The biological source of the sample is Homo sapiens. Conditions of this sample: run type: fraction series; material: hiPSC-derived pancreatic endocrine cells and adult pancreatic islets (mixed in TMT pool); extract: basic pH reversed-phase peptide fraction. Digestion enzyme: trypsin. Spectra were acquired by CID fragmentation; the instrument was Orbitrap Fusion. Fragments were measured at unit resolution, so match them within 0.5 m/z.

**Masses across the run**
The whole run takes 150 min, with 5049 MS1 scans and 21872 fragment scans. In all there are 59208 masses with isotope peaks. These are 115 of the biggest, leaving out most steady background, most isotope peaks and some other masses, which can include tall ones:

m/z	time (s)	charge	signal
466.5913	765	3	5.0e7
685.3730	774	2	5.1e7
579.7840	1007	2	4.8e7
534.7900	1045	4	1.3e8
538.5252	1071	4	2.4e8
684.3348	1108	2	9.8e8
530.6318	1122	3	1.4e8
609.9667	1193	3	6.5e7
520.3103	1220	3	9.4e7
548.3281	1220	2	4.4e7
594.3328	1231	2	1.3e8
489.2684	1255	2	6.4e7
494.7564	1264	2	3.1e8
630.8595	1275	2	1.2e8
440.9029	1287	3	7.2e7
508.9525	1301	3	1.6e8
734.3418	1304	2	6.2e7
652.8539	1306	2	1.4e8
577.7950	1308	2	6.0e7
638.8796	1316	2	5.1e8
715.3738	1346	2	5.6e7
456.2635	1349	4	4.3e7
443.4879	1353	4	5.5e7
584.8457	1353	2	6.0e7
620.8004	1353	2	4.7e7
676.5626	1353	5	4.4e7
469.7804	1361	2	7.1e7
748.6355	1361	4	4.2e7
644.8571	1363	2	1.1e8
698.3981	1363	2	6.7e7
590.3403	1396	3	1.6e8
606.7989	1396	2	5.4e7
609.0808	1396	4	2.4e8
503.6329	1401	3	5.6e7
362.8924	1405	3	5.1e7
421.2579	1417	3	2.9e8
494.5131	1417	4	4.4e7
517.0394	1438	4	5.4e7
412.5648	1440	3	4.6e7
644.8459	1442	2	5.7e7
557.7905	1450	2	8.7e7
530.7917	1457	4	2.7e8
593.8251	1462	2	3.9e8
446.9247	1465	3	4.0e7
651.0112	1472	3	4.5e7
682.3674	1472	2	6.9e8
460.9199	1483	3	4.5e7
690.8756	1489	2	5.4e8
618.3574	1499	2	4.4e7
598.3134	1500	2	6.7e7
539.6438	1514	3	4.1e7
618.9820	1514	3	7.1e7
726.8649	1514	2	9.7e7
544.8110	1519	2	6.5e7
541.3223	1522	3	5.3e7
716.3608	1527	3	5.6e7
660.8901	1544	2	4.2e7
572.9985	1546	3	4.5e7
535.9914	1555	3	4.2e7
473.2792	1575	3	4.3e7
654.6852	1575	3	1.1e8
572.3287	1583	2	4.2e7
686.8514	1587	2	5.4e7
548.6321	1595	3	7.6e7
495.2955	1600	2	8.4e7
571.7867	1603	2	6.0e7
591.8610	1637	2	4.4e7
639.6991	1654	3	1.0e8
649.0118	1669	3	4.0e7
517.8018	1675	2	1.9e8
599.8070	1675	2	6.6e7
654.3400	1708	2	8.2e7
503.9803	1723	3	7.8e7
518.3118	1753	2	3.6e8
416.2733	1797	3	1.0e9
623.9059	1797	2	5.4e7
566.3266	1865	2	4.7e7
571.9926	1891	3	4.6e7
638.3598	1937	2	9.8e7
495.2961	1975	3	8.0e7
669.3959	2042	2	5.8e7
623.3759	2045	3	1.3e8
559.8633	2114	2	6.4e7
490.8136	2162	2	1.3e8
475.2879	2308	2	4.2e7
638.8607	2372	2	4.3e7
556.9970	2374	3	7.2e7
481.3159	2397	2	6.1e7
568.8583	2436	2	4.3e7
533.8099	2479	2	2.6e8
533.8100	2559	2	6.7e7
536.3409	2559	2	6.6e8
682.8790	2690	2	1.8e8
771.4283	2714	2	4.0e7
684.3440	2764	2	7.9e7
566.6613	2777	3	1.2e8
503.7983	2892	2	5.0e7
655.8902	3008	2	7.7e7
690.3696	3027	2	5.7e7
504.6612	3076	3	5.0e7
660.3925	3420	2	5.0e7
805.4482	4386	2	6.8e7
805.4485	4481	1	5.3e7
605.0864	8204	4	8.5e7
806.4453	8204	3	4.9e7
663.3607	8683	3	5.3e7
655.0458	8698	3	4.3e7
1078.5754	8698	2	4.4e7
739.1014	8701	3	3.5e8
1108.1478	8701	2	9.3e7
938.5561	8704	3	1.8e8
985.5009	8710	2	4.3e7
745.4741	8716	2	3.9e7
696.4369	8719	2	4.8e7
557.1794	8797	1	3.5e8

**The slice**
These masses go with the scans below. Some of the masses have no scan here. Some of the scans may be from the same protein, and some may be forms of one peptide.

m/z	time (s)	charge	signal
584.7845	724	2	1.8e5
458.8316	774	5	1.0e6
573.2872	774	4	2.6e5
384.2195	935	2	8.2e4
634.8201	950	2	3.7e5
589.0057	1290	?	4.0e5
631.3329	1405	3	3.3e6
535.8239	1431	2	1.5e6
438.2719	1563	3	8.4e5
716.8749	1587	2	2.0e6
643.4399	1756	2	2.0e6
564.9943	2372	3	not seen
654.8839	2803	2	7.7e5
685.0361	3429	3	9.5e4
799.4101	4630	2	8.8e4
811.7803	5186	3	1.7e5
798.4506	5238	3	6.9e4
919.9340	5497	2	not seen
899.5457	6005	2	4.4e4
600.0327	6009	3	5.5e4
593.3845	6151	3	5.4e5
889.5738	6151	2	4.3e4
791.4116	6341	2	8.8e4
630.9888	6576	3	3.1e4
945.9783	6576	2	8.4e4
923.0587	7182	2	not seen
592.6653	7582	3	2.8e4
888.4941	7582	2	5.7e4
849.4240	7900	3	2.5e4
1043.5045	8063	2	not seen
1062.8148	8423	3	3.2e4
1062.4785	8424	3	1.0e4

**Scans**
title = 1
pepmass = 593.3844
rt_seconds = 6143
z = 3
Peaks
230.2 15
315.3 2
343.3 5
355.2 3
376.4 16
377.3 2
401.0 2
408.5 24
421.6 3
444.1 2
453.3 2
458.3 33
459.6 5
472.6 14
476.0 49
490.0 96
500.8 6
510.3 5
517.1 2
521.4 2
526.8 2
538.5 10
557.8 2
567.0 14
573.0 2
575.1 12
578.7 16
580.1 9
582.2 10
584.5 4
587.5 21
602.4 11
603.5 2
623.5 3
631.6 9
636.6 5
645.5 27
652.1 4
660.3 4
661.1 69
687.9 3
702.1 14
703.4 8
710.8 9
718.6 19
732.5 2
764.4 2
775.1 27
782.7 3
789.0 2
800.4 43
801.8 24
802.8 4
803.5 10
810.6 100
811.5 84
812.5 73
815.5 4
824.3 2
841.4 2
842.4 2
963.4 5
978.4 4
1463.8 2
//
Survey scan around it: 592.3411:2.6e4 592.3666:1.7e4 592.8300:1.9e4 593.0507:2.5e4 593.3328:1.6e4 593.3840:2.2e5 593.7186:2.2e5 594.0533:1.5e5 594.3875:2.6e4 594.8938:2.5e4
Best match: (tmt)-LDK(tmt)YPTLLK(tmt)
Match confidence: firm
Protein: Rho guanine nucleotide exchange factor 7 (ARHGEF7, Q14155)
Ions assigned: 315.3: a1, 343.3: b1, 376.4: y1, 377.3: y1 M+1, 401.0: y5^2+, 408.5: b3^2+, 458.3: b2, 490.0: b4^2+, 538.5: b5^2+, 580.1: b6-H2O^2+, 584.5: y3-H2O, 587.5: p-H2O^3+, 602.4: y3, 603.5: y3 M+1, 636.6: b7-H2O^2+, 645.5: b7^2+, 652.1: y7-H2O^2+, 661.1: y7^2+, 702.1: b8^2+, 703.4: y4, 718.6: y8^2+, 800.4: y5, 815.5: b3, 963.4: y6

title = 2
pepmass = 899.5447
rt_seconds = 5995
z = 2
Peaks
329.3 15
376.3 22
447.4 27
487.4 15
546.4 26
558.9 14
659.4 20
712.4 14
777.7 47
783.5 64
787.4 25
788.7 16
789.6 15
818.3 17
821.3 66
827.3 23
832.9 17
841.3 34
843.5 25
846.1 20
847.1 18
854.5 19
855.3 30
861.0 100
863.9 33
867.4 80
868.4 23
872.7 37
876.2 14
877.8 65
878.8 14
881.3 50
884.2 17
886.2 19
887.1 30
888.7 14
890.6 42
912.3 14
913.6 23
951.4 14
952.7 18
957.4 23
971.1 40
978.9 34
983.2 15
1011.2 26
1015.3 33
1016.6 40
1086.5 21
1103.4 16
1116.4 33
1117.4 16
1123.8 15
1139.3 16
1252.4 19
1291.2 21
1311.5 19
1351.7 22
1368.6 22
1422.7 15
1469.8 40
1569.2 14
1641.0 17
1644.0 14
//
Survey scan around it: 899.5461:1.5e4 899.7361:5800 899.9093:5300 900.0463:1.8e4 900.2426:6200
Best match: (tmt)-VTGPGAEAVQIVAK(tmt)
Match confidence: firm
Protein: Isoform 2 of PHD finger protein 21A (PHF21A, Q96BD5-2) (or a close relative)
Ions assigned: 329.3: b1, 376.3: y1, 447.4: y2, 487.4: b3, 546.4: y3, 659.4: y4, 712.4: b6, 787.4: y5, 841.3: b7, 890.6: p-H2O^2+, 912.3: b8, 957.4: y7, 1086.5: y8, 1311.5: y11, 1351.7: b12, 1368.6: y12, 1422.7: b13, 1469.8: y13

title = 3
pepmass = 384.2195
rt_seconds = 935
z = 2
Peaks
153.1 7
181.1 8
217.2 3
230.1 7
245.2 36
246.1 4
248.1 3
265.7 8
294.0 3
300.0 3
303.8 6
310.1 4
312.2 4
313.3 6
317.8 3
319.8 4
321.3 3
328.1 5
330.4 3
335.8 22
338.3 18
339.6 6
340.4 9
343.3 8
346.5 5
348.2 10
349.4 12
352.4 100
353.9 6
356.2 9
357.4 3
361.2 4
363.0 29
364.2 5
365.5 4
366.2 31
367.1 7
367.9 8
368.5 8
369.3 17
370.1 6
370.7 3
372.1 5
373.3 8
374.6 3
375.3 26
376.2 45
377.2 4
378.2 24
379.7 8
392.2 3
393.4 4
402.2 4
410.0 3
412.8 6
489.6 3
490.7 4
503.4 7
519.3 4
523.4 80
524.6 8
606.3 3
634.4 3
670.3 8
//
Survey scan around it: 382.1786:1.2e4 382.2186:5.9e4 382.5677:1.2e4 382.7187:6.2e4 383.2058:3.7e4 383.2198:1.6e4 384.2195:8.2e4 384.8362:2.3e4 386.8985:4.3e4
Best match: unassigned

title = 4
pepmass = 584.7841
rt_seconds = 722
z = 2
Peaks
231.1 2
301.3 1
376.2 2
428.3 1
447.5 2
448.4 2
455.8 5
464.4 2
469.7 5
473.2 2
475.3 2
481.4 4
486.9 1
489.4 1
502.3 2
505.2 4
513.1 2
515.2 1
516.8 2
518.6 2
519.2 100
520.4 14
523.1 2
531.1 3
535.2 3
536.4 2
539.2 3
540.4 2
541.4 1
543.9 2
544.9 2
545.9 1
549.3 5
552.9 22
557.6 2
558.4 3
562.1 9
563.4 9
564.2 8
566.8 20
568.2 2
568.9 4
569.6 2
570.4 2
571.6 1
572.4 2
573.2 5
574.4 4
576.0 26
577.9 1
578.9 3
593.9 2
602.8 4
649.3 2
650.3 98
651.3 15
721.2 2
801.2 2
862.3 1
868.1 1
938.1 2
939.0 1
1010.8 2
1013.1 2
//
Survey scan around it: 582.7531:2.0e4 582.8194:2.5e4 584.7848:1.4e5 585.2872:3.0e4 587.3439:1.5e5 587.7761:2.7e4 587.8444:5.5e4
Best match: unassigned

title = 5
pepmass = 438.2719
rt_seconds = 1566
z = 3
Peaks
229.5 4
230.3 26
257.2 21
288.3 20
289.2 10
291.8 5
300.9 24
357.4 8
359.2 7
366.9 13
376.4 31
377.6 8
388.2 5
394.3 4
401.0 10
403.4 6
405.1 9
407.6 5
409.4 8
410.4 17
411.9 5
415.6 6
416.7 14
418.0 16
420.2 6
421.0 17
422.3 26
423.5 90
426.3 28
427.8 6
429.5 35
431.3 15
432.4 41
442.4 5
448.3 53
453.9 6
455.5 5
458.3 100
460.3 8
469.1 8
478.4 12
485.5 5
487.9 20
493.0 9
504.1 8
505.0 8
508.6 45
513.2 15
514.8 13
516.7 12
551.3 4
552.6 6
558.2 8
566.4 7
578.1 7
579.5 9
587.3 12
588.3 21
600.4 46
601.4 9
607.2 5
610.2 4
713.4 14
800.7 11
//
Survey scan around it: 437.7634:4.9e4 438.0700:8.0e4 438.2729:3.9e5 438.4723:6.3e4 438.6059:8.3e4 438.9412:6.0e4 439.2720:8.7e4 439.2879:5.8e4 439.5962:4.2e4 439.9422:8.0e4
Best match: (tmt)-EQLLSHK(tmt)
Match confidence: good
Protein: E3 ubiquitin-protein ligase listerin (LTN1, O94822)
Ions assigned: 257.2: y2^2+, 357.4: y4^2+ or b4^2+, 376.4: y1, 401.0: b5^2+, 432.4: p-H2O^3+, 460.3: b6-H2O^2+, 513.2: y2, 600.4: y3 or b3, 713.4: y4 or b4

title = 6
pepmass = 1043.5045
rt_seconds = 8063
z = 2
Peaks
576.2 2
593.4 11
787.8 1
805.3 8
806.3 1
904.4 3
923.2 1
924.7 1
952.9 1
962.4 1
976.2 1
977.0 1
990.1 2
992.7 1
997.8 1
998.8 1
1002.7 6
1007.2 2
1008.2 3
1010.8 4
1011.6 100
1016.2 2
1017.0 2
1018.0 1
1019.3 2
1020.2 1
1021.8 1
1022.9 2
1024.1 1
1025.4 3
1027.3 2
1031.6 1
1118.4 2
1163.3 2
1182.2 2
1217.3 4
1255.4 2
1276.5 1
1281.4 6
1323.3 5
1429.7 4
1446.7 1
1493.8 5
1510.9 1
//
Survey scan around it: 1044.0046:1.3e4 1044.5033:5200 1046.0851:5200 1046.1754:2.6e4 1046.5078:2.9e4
Best match: (tmt)-C(cam)GESM(ox)LC(cam)VVPDISAFR
Match confidence: good
Protein: Recombining binding protein suppressor of hairless (RBPJ, Q06330)
Ions assigned: 593.4: y5, 805.3: y7, 806.3: y7 M+1, 904.4: y8, 1281.4: b9

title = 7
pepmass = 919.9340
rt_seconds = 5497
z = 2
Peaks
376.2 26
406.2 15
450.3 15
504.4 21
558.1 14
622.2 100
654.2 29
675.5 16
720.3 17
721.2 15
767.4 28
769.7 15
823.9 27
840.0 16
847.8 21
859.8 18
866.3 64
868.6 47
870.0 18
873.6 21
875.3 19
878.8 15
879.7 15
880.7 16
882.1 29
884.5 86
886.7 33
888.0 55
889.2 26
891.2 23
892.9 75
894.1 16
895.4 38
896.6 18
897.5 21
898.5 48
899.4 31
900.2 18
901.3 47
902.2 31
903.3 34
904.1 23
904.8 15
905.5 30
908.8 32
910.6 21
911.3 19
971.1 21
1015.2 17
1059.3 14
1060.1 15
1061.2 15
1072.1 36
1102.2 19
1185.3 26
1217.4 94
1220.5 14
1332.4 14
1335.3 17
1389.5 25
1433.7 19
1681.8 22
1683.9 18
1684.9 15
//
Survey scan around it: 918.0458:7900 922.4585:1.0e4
Best match: (tmt)-GYGFITFSDSEC(cam)AR
Match confidence: firm
Protein: Probable RNA-binding protein 23 (RBM23, Q86U06)
Ions assigned: 406.2: y3, 450.3: b2, 622.2: y5, 654.2: b4, 720.3: y6-NH3, 767.4: b5, 868.6: b6, 971.1: y8, 1072.1: y9, 1185.3: y10, 1217.4: b9, 1332.4: y11, 1389.5: y12, 1433.7: b11

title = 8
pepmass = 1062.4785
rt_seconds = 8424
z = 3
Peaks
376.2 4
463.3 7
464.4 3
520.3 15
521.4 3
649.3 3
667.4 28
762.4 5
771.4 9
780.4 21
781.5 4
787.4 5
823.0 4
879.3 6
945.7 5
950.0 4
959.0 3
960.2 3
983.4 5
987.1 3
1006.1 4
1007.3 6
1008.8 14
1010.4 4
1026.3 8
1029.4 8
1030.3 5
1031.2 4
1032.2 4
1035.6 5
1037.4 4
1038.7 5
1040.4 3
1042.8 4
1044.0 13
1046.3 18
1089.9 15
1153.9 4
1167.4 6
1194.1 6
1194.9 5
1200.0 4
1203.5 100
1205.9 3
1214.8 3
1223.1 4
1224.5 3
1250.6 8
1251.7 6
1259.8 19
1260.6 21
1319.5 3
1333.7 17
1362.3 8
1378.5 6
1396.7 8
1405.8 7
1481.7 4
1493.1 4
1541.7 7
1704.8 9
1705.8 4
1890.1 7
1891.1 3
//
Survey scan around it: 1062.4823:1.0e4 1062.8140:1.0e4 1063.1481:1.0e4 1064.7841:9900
Best match: (tmt)-AYC(cam)YN(deam)GMC(cam)QYYDAQC(cam)QVIFGSK(tmt)
Match confidence: good
Protein: Disintegrin and metalloproteinase domain-containing protein 9 (ADAM9, Q13443)
Ions assigned: 376.2: y1, 463.3: y2, 520.3: y3, 521.4: y3 M+1, 649.3: y4-H2O, 667.4: y4, 762.4: y5-H2O, 771.4: b10^2+, 780.4: y5, 781.5: y5 M+1, 787.4: b4, 823.0: y12^2+, 1089.9: b15^2+, 1153.9: b16^2+, 1200.0: y18^2+, 1203.5: b17^2+, 1250.6: b8, 1251.7: b8 M+1, 1259.8: b18^2+, 1333.7: b19^2+, 1362.3: b20^2+, 1378.5: b9, 1396.7: b21-H2O^2+, 1405.8: b21^2+, 1481.7: y11, 1541.7: b10, 1704.8: b11, 1705.8: b11 M+1

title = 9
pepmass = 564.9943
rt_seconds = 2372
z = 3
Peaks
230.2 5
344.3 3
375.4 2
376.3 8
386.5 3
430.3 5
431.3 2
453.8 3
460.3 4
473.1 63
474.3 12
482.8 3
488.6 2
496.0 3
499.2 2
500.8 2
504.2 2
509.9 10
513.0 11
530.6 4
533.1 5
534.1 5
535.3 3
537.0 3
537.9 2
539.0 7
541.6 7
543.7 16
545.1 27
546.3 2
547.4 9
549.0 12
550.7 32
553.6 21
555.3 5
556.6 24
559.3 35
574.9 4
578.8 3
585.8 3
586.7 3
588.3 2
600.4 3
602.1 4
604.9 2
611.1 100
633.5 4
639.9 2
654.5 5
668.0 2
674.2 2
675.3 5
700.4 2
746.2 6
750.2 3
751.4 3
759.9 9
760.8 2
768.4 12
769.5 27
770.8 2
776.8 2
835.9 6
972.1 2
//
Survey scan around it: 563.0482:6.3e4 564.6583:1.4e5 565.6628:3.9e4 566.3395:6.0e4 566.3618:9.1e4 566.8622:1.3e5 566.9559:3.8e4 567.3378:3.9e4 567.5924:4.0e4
Best match: (tmt)-SRPSFTISDPK(tmt)
Match confidence: fair
Protein: tRNA-splicing endonuclease subunit Sen2 (TSEN2, Q8NCE0), if the peptide is right
Ions assigned: 473.1: y2 or b2, 509.9: b7^2+ or y7-H2O^2+, 588.3: y3, 611.1: y9^2+ or b9^2+, 675.3: y4

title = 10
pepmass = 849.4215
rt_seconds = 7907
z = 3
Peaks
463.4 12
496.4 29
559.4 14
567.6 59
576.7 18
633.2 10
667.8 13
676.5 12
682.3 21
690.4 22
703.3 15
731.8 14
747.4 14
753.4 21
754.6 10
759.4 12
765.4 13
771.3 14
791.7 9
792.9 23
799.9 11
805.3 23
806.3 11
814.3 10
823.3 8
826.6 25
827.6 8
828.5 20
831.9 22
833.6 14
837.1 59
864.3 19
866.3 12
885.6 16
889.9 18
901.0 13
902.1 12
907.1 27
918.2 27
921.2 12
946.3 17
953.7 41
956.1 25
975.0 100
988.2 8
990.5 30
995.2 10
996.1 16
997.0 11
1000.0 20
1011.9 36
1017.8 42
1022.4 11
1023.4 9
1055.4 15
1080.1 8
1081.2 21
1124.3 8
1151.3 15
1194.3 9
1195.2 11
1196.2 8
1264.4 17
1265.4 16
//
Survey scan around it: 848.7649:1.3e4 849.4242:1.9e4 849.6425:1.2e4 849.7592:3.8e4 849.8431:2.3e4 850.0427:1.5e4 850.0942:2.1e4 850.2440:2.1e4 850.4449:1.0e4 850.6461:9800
Best match: (tmt)-SLYGDLDSALSAEELADAPHSR
Match confidence: firm
Protein: Microtubule cross-linking factor 2 (MTCL2, O94964)
Ions assigned: 496.4: y4, 676.5: b11^2+, 682.3: y6, 747.4: b5-H2O, 753.4: y7, 754.6: y7 M+1, 765.4: b5, 866.3: y8, 990.5: b17^2+

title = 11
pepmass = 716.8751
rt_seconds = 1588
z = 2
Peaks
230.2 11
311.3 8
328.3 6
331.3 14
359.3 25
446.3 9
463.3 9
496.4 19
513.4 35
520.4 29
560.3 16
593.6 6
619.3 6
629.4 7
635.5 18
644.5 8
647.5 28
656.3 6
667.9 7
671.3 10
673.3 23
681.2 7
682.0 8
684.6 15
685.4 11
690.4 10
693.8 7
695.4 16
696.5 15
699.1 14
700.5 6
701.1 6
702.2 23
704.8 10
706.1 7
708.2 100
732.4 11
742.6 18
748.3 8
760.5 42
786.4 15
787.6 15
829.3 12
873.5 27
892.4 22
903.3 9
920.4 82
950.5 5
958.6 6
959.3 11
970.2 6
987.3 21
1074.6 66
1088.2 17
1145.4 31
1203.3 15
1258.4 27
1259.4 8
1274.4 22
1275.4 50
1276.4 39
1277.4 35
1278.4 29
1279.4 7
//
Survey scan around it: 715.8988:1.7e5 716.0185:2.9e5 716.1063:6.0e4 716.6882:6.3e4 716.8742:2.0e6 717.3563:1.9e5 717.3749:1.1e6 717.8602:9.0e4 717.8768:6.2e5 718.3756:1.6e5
Best match: (tmt)-ESNSLC(cam)PAGIR
Match confidence: firm
Protein: Ubiquitin carboxyl-terminal hydrolase 24 (USP24, Q9UPU5)
Ions assigned: 328.3: y3-NH3, 331.3: a1, 359.3: b1, 446.3: b2, 496.4: y5-NH3, 513.4: y5, 560.3: b3, 619.3: a4, 629.4: b4-H2O, 647.5: b4, 656.3: y6-NH3, 673.3: y6, 708.2: p-H2O^2+, 732.4: a5, 760.5: b5, 786.4: y7, 873.5: y8, 892.4: a6, 903.3: b6-NH3, 920.4: b6, 987.3: y9, 1074.6: y10, 1145.4: b9

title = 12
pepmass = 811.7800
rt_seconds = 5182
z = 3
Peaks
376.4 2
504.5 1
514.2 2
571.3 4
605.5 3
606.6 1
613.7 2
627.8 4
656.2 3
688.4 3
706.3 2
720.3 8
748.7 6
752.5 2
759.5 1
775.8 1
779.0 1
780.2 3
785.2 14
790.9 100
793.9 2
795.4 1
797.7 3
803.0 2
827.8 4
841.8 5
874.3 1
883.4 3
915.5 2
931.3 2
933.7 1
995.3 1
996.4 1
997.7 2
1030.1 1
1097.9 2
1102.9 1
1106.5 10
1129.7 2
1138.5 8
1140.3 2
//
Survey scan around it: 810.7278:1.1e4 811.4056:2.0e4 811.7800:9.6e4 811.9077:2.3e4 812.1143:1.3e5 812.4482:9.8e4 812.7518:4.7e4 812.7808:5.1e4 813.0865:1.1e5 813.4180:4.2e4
Best match: (tmt)-FYK(tmt)ENLGQGWM(ox)TQK(tmt)
Match confidence: firm
Protein: Epoxide hydrolase 1 (EPHX1, P07099)
Ions assigned: 605.5: y3, 606.6: y3 M+1, 656.2: b7^2+, 720.3: b8^2+, 748.7: b9^2+, 841.8: b10^2+, 1106.5: y7-NH3

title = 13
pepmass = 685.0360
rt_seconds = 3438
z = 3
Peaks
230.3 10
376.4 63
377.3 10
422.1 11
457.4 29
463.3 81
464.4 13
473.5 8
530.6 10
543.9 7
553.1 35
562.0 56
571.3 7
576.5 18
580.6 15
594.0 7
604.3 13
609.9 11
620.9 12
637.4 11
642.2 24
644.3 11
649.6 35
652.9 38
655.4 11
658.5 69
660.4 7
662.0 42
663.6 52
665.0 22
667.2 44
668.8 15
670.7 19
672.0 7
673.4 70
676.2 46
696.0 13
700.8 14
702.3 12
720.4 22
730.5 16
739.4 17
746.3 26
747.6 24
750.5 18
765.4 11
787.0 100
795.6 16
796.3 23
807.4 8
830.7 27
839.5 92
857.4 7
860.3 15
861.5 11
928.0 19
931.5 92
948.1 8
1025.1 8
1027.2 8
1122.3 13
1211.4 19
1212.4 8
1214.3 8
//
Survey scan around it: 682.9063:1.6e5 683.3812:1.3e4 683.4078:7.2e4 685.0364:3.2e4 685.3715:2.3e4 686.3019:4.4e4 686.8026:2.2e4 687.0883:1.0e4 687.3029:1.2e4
Best match: (tmt)-SSPSNASAPGTFGSLSK(tmt)
Match confidence: firm
Protein: Ankyrin repeat and SAM domain-containing protein 4B (ANKS4B, Q8N8V4)
Ions assigned: 376.4: y1, 377.3: y1 M+1, 457.4: b8-H2O^2+, 463.3: y2, 464.4: y2 M+1, 562.0: y9^2+, 571.3: b4-NH3, 576.5: y3, 594.0: b11^2+, 658.5: b12-H2O^2+, 663.6: y4, 667.2: b12^2+, 676.2: y12^2+, 696.0: b13^2+, 702.3: b5, 720.4: y5, 730.5: b14-H2O^2+, 739.4: b14^2+, 787.0: b15-H2O^2+, 839.5: b16^2+, 931.5: b8

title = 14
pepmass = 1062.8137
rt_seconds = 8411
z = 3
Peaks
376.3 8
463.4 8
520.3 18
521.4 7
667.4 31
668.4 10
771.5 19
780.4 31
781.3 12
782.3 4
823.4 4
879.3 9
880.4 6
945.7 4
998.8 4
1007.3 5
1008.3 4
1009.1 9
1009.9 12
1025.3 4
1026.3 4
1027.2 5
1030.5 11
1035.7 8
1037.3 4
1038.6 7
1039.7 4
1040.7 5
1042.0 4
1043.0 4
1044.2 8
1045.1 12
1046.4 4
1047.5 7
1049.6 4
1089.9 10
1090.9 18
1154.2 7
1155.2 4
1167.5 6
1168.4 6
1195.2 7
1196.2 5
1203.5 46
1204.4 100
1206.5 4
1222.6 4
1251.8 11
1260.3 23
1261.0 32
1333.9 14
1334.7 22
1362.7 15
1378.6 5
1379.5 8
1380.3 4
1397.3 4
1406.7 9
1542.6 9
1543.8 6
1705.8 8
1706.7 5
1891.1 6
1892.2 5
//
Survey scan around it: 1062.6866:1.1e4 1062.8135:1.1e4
Best match: (tmt)-AYC(cam)YN(deam)GMC(cam)QYYDAQC(cam)QVIFGSK(tmt) isolated at M+1
Match confidence: good
Protein: Disintegrin and metalloproteinase domain-containing protein 9 (ADAM9, Q13443)
Ions assigned: 376.3: y1, 463.4: y2, 520.3: y3, 521.4: y3 M+1, 667.4: y4, 668.4: y4 M+1, 771.5: b10^2+, 780.4: y5, 781.3: y5 M+1, 879.3: y6, 880.4: y6 M+1, 1009.9: b14^2+, 1089.9: b15^2+, 1154.2: b16^2+, 1167.5: y8, 1203.5: b17^2+, 1260.3: b18^2+, 1333.9: b19^2+, 1378.6: b9

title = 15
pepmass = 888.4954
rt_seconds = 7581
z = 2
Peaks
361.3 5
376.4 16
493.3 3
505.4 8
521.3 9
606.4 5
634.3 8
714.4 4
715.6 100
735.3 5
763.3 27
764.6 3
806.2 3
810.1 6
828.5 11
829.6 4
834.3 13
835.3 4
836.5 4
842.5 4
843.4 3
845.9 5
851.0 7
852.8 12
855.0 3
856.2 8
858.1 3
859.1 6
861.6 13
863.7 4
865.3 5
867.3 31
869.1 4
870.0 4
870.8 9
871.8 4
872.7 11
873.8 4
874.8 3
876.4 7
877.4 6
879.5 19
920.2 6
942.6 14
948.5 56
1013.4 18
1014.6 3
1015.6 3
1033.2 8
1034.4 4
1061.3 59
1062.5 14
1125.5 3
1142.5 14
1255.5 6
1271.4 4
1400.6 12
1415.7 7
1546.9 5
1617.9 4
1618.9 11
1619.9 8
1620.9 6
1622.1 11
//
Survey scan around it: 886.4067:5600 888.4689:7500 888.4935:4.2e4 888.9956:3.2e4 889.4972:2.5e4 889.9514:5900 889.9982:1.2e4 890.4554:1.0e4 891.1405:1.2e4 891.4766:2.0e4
Best match: (tmt)-MC(cam)LEANIPLEK(tmt)
Match confidence: firm
Protein: CGG triplet repeat-binding protein 1 (CGGBP1, Q9UFW8)
Ions assigned: 361.3: b1, 376.4: y1, 493.3: a2, 505.4: y2, 521.3: b2, 606.4: a3, 634.3: b3, 715.6: y4, 735.3: a4, 763.3: b4, 828.5: y5, 829.6: y5 M+1, 834.3: b5, 835.3: b5 M+1, 879.5: p-H2O^2+, 942.6: y6, 948.5: b6, 1013.4: y7, 1061.3: b7, 1125.5: y8-NH3, 1142.5: y8, 1400.6: b10, 1415.7: y10

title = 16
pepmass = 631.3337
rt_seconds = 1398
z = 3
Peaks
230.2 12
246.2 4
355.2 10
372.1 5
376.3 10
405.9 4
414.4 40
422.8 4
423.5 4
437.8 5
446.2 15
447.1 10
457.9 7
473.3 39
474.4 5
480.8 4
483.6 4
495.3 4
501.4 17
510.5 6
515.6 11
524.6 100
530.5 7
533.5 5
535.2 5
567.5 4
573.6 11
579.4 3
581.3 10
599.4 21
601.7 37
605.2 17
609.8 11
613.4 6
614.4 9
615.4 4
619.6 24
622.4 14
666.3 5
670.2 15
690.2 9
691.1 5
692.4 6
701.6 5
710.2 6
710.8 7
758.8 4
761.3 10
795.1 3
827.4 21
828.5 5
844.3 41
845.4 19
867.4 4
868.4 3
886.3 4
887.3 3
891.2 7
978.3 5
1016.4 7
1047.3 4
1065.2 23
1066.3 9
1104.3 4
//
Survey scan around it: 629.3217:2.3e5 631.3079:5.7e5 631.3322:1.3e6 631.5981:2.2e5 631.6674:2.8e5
Best match: (tmt)-YADSPGASSPEQPK(tmt)
Match confidence: firm
Protein: ETS-related transcription factor Elf-1 (ELF1, P32519)
Ions assigned: 376.3: y1, 414.4: y5^2+, 446.2: b7^2+ or b2-H2O, 457.9: y6^2+, 473.3: y2, 474.4: y2 M+1, 501.4: y7^2+, 524.6: b9-H2O^2+, 533.5: b9^2+, 579.4: b3, 601.7: y3, 666.3: b4, 827.4: y5, 828.5: y5 M+1

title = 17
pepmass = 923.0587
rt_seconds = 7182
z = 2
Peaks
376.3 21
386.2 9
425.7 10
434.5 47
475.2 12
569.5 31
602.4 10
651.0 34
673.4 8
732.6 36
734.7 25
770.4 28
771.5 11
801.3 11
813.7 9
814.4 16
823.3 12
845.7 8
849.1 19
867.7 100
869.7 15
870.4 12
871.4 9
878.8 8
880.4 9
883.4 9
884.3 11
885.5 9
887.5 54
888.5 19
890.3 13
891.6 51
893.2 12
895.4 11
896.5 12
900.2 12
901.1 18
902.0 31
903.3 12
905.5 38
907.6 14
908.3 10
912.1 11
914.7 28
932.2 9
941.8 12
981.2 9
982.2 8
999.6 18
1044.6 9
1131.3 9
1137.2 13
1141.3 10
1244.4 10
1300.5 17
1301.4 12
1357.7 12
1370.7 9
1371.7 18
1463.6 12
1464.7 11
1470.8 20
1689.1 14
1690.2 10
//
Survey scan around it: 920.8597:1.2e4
Best match: (tmt)-GSTPTQISEIIIK(tmt)
Match confidence: good
Protein: E3 ubiquitin-protein ligase MYCBP2 (MYCBP2, O75592)
Ions assigned: 376.3: y1, 475.2: b3, 602.4: y3, 673.4: b5, 801.3: b6, 896.5: b7-H2O, 1044.6: y7, 1370.7: y10

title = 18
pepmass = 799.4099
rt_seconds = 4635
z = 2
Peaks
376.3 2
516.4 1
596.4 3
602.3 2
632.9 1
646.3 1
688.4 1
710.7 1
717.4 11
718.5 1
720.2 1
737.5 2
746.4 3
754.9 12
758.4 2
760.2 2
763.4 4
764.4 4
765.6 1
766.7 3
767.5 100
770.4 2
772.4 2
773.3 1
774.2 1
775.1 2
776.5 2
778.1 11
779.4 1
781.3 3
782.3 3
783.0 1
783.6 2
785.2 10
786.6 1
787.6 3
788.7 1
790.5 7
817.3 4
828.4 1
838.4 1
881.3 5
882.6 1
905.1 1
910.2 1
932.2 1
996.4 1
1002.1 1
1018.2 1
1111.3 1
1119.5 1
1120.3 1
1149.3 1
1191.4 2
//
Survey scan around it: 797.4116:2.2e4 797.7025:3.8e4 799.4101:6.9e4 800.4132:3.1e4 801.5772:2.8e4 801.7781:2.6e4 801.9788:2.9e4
Best match: (tmt)-GWEDGMLGM(ox)K(tmt)
Match confidence: good
Also possible: (tmt)-GWEDGM(ox)LGMK(tmt) (speculative)
Too few site-determining ions to place the modification firmly.
Protein: FK506-binding protein 15 (FKBP15, Q5T1M5)
Ions assigned under the best match: 717.4: b4, 718.5: b4 M+1, 746.4: a5, 790.5: p-H2O^2+, 881.3: y6

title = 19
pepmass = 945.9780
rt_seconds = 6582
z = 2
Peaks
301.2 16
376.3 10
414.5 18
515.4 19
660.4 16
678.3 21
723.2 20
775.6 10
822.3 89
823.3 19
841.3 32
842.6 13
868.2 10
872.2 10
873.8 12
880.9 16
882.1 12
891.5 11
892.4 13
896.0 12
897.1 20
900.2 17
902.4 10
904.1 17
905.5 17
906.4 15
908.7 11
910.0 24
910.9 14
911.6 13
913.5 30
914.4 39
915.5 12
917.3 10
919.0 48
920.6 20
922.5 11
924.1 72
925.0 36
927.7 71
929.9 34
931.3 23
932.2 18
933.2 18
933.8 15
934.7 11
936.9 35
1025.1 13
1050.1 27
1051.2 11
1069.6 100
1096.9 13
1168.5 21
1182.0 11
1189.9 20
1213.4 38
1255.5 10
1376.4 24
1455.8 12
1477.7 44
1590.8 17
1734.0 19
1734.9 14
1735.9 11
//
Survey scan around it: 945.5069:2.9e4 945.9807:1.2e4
Best match: (tmt)-AITYYLDVSAEC(cam)TR
Match confidence: firm
Protein: E3 ubiquitin-protein ligase HECTD1 (HECTD1, Q9ULT8)
Ions assigned: 301.2: b1, 515.4: b3, 660.4: b4-H2O, 678.3: b4, 723.2: y6, 822.3: y7, 841.3: b5, 936.9: p-H2O^2+, 1050.1: y9, 1051.2: y9 M+1, 1069.6: b7, 1168.5: b8, 1213.4: y10, 1255.5: b9, 1376.4: y11, 1455.8: b11, 1477.7: y12, 1590.8: y13

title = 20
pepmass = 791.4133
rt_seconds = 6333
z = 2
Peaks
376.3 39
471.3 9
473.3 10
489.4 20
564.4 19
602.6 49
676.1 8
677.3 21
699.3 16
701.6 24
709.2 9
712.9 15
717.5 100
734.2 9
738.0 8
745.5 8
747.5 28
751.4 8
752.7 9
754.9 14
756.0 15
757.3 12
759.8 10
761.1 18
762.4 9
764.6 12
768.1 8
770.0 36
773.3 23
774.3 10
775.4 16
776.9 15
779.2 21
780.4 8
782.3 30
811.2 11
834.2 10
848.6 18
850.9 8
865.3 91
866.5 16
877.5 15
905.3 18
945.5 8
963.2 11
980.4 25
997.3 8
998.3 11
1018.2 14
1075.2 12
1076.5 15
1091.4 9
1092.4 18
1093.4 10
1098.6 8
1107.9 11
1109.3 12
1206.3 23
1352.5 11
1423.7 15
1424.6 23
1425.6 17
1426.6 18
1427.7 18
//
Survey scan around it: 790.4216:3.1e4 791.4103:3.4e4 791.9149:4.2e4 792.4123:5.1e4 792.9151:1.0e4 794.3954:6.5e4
Best match: (tmt)-GWEDGMLGMK(tmt)
Match confidence: firm
Protein: FK506-binding protein 15 (FKBP15, Q5T1M5)
Ions assigned: 376.3: y1, 473.3: b2, 564.4: y3, 602.6: b3, 677.3: y4, 699.3: b4-H2O, 717.5: b4, 782.3: p-H2O^2+, 865.3: y6, 866.5: y6 M+1, 905.3: b6, 980.4: y7, 1018.2: b7, 1075.2: b8, 1091.4: y8-H2O, 1092.4: y8-NH3, 1093.4: y8-NH3 M+1, 1206.3: b9

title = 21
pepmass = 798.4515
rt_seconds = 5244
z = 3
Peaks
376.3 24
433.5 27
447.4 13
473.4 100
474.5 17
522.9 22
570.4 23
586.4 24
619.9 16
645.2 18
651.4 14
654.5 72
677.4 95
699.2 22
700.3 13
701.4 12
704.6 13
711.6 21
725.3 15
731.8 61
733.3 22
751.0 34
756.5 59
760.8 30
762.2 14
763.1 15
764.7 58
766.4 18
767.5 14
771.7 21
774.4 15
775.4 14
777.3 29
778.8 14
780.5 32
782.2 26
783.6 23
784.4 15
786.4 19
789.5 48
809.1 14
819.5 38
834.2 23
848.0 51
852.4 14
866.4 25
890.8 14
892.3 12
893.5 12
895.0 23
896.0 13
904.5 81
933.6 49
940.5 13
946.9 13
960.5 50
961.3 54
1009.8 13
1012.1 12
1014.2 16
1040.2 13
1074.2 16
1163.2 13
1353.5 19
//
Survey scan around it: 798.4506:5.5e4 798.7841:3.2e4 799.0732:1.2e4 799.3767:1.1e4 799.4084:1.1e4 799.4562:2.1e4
Best match: (tmt)-RGAPPSSNIEDFHGLLPK(tmt)
Match confidence: firm
Protein: Matrin-3 (MATR3, P43243)
Ions assigned: 376.3: y1, 447.4: y6^2+, 473.4: y2, 474.5: y2 M+1, 586.4: y3, 619.9: b10^2+, 677.4: b11^2+, 751.0: b12^2+, 756.5: y5, 819.5: b13^2+, 848.0: b14^2+, 892.3: y14^2+, 893.5: y6, 904.5: b15^2+, 940.5: y15^2+, 961.3: b16^2+, 1009.8: b17^2+, 1353.5: b11

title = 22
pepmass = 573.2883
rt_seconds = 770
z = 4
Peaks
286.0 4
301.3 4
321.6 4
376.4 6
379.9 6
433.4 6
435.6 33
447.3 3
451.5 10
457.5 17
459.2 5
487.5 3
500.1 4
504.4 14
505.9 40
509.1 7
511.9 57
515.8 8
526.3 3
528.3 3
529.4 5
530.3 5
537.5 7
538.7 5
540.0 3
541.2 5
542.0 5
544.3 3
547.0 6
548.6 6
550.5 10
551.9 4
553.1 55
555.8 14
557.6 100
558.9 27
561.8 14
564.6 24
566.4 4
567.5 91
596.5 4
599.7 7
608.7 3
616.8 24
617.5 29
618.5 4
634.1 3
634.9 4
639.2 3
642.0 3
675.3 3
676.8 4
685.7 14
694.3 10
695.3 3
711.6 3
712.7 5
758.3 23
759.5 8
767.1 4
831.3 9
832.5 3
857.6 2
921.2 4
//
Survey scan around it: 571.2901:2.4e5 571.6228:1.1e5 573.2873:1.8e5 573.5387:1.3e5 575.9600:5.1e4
Best match: (tmt)-HM(ox)EDYHTDRQDIQK(tmt)
Match confidence: firm
Protein: Rho guanine nucleotide exchange factor 7 (ARHGEF7, Q14155)
Ions assigned: 376.4: y1, 457.5: y9^3+, 504.4: y2, 511.9: y10^3+, 557.6: y7-H2O^2+, 558.9: b11^3+, 566.4: y7^2+, 616.8: y8^2+, 617.5: y3, 618.5: y3 M+1, 685.7: y9^2+, 767.1: y10^2+

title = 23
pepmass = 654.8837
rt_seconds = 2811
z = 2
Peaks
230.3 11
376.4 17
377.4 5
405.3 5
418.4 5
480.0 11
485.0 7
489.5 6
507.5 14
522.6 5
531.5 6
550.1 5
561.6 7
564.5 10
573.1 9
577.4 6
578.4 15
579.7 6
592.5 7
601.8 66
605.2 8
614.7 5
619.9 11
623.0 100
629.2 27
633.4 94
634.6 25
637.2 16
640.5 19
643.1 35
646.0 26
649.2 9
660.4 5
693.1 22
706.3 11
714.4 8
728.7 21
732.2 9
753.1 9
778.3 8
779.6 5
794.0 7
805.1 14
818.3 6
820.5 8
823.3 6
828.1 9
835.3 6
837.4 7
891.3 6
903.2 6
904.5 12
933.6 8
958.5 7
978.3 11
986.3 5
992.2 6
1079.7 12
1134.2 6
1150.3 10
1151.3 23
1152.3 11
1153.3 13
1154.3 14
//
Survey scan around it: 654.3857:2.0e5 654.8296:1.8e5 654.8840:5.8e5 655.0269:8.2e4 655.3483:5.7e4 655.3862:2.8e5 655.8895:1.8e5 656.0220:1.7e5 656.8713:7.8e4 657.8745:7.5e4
Best match: (tmt)-TSLEC(cam)LK(tmt)
Match confidence: good
Protein: F-box/WD repeat-containing protein 11 (FBXW11, Q9UKB1)
Ions assigned: 376.4: y1, 377.4: y1 M+1, 418.4: b2, 489.5: y2, 531.5: b3, 646.0: p-H2O^2+, 649.2: y3, 660.4: b4, 778.3: y4, 820.5: b5, 933.6: b6, 978.3: y6

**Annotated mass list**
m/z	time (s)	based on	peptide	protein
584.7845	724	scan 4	unlabelled	-
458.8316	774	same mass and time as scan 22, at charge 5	(tmt)-HM(ox)EDYHTDRQDIQK(tmt)	ARHGEF7
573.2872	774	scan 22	(tmt)-HM(ox)EDYHTDRQDIQK(tmt)	ARHGEF7
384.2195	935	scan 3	unlabelled	-
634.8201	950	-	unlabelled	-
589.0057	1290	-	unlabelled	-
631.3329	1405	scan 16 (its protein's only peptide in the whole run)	(tmt)-YADSPGASSPEQPK(tmt)	ELF1 (rests on one peptide)
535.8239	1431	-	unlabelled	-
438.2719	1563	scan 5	(tmt)-EQLLSHK(tmt)	LTN1
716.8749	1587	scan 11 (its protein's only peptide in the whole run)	(tmt)-ESNSLC(cam)PAGIR	USP24 (rests on one peptide)
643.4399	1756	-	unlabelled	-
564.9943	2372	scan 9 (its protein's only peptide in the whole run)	(tmt)-SRPSFTISDPK(tmt) (uncertain)	TSEN2, if the peptide is right (rests on one peptide)
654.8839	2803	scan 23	(tmt)-TSLEC(cam)LK(tmt)	FBXW11
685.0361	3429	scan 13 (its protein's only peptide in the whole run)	(tmt)-SSPSNASAPGTFGSLSK(tmt)	ANKS4B (rests on one peptide)
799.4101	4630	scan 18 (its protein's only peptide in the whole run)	(tmt)-GWEDGMLGM(ox)K(tmt) (site uncertain)	FKBP15 (rests on one peptide)
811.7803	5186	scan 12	(tmt)-FYK(tmt)ENLGQGWM(ox)TQK(tmt)	EPHX1
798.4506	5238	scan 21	(tmt)-RGAPPSSNIEDFHGLLPK(tmt)	MATR3
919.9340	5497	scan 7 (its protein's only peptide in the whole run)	(tmt)-GYGFITFSDSEC(cam)AR	RBM23 (rests on one peptide)
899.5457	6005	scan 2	(tmt)-VTGPGAEAVQIVAK(tmt)	PHF21A (or a close relative)
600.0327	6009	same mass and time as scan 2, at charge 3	(tmt)-VTGPGAEAVQIVAK(tmt)	PHF21A (or a close relative)
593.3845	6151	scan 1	(tmt)-LDK(tmt)YPTLLK(tmt)	ARHGEF7
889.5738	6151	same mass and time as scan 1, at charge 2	(tmt)-LDK(tmt)YPTLLK(tmt)	ARHGEF7
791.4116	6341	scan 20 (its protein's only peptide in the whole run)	(tmt)-GWEDGMLGMK(tmt)	FKBP15 (rests on one peptide)
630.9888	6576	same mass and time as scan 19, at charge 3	(tmt)-AITYYLDVSAEC(cam)TR	HECTD1
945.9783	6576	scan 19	(tmt)-AITYYLDVSAEC(cam)TR	HECTD1
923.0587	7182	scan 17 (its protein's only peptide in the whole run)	(tmt)-GSTPTQISEIIIK(tmt)	MYCBP2 (rests on one peptide)
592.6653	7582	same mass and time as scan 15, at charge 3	(tmt)-MC(cam)LEANIPLEK(tmt)	CGGBP1
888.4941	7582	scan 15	(tmt)-MC(cam)LEANIPLEK(tmt)	CGGBP1
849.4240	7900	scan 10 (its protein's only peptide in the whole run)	(tmt)-SLYGDLDSALSAEELADAPHSR	MTCL2 (rests on one peptide)
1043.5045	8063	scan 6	(tmt)-C(cam)GESM(ox)LC(cam)VVPDISAFR	RBPJ
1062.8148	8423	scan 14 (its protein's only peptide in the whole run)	(tmt)-AYC(cam)YN(deam)GMC(cam)QYYDAQC(cam)QVIFGSK(tmt) isolated at M+1	ADAM9 (rests on one peptide)
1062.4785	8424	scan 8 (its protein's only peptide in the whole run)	(tmt)-AYC(cam)YN(deam)GMC(cam)QYYDAQC(cam)QVIFGSK(tmt)	ADAM9 (rests on one peptide)

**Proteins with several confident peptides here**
- Scans 1 and 22: 2 peptides of Rho guanine nucleotide exchange factor 7 (ARHGEF7, Q14155). These scans cover residues 410-418 and 423-436 of its 803 residues.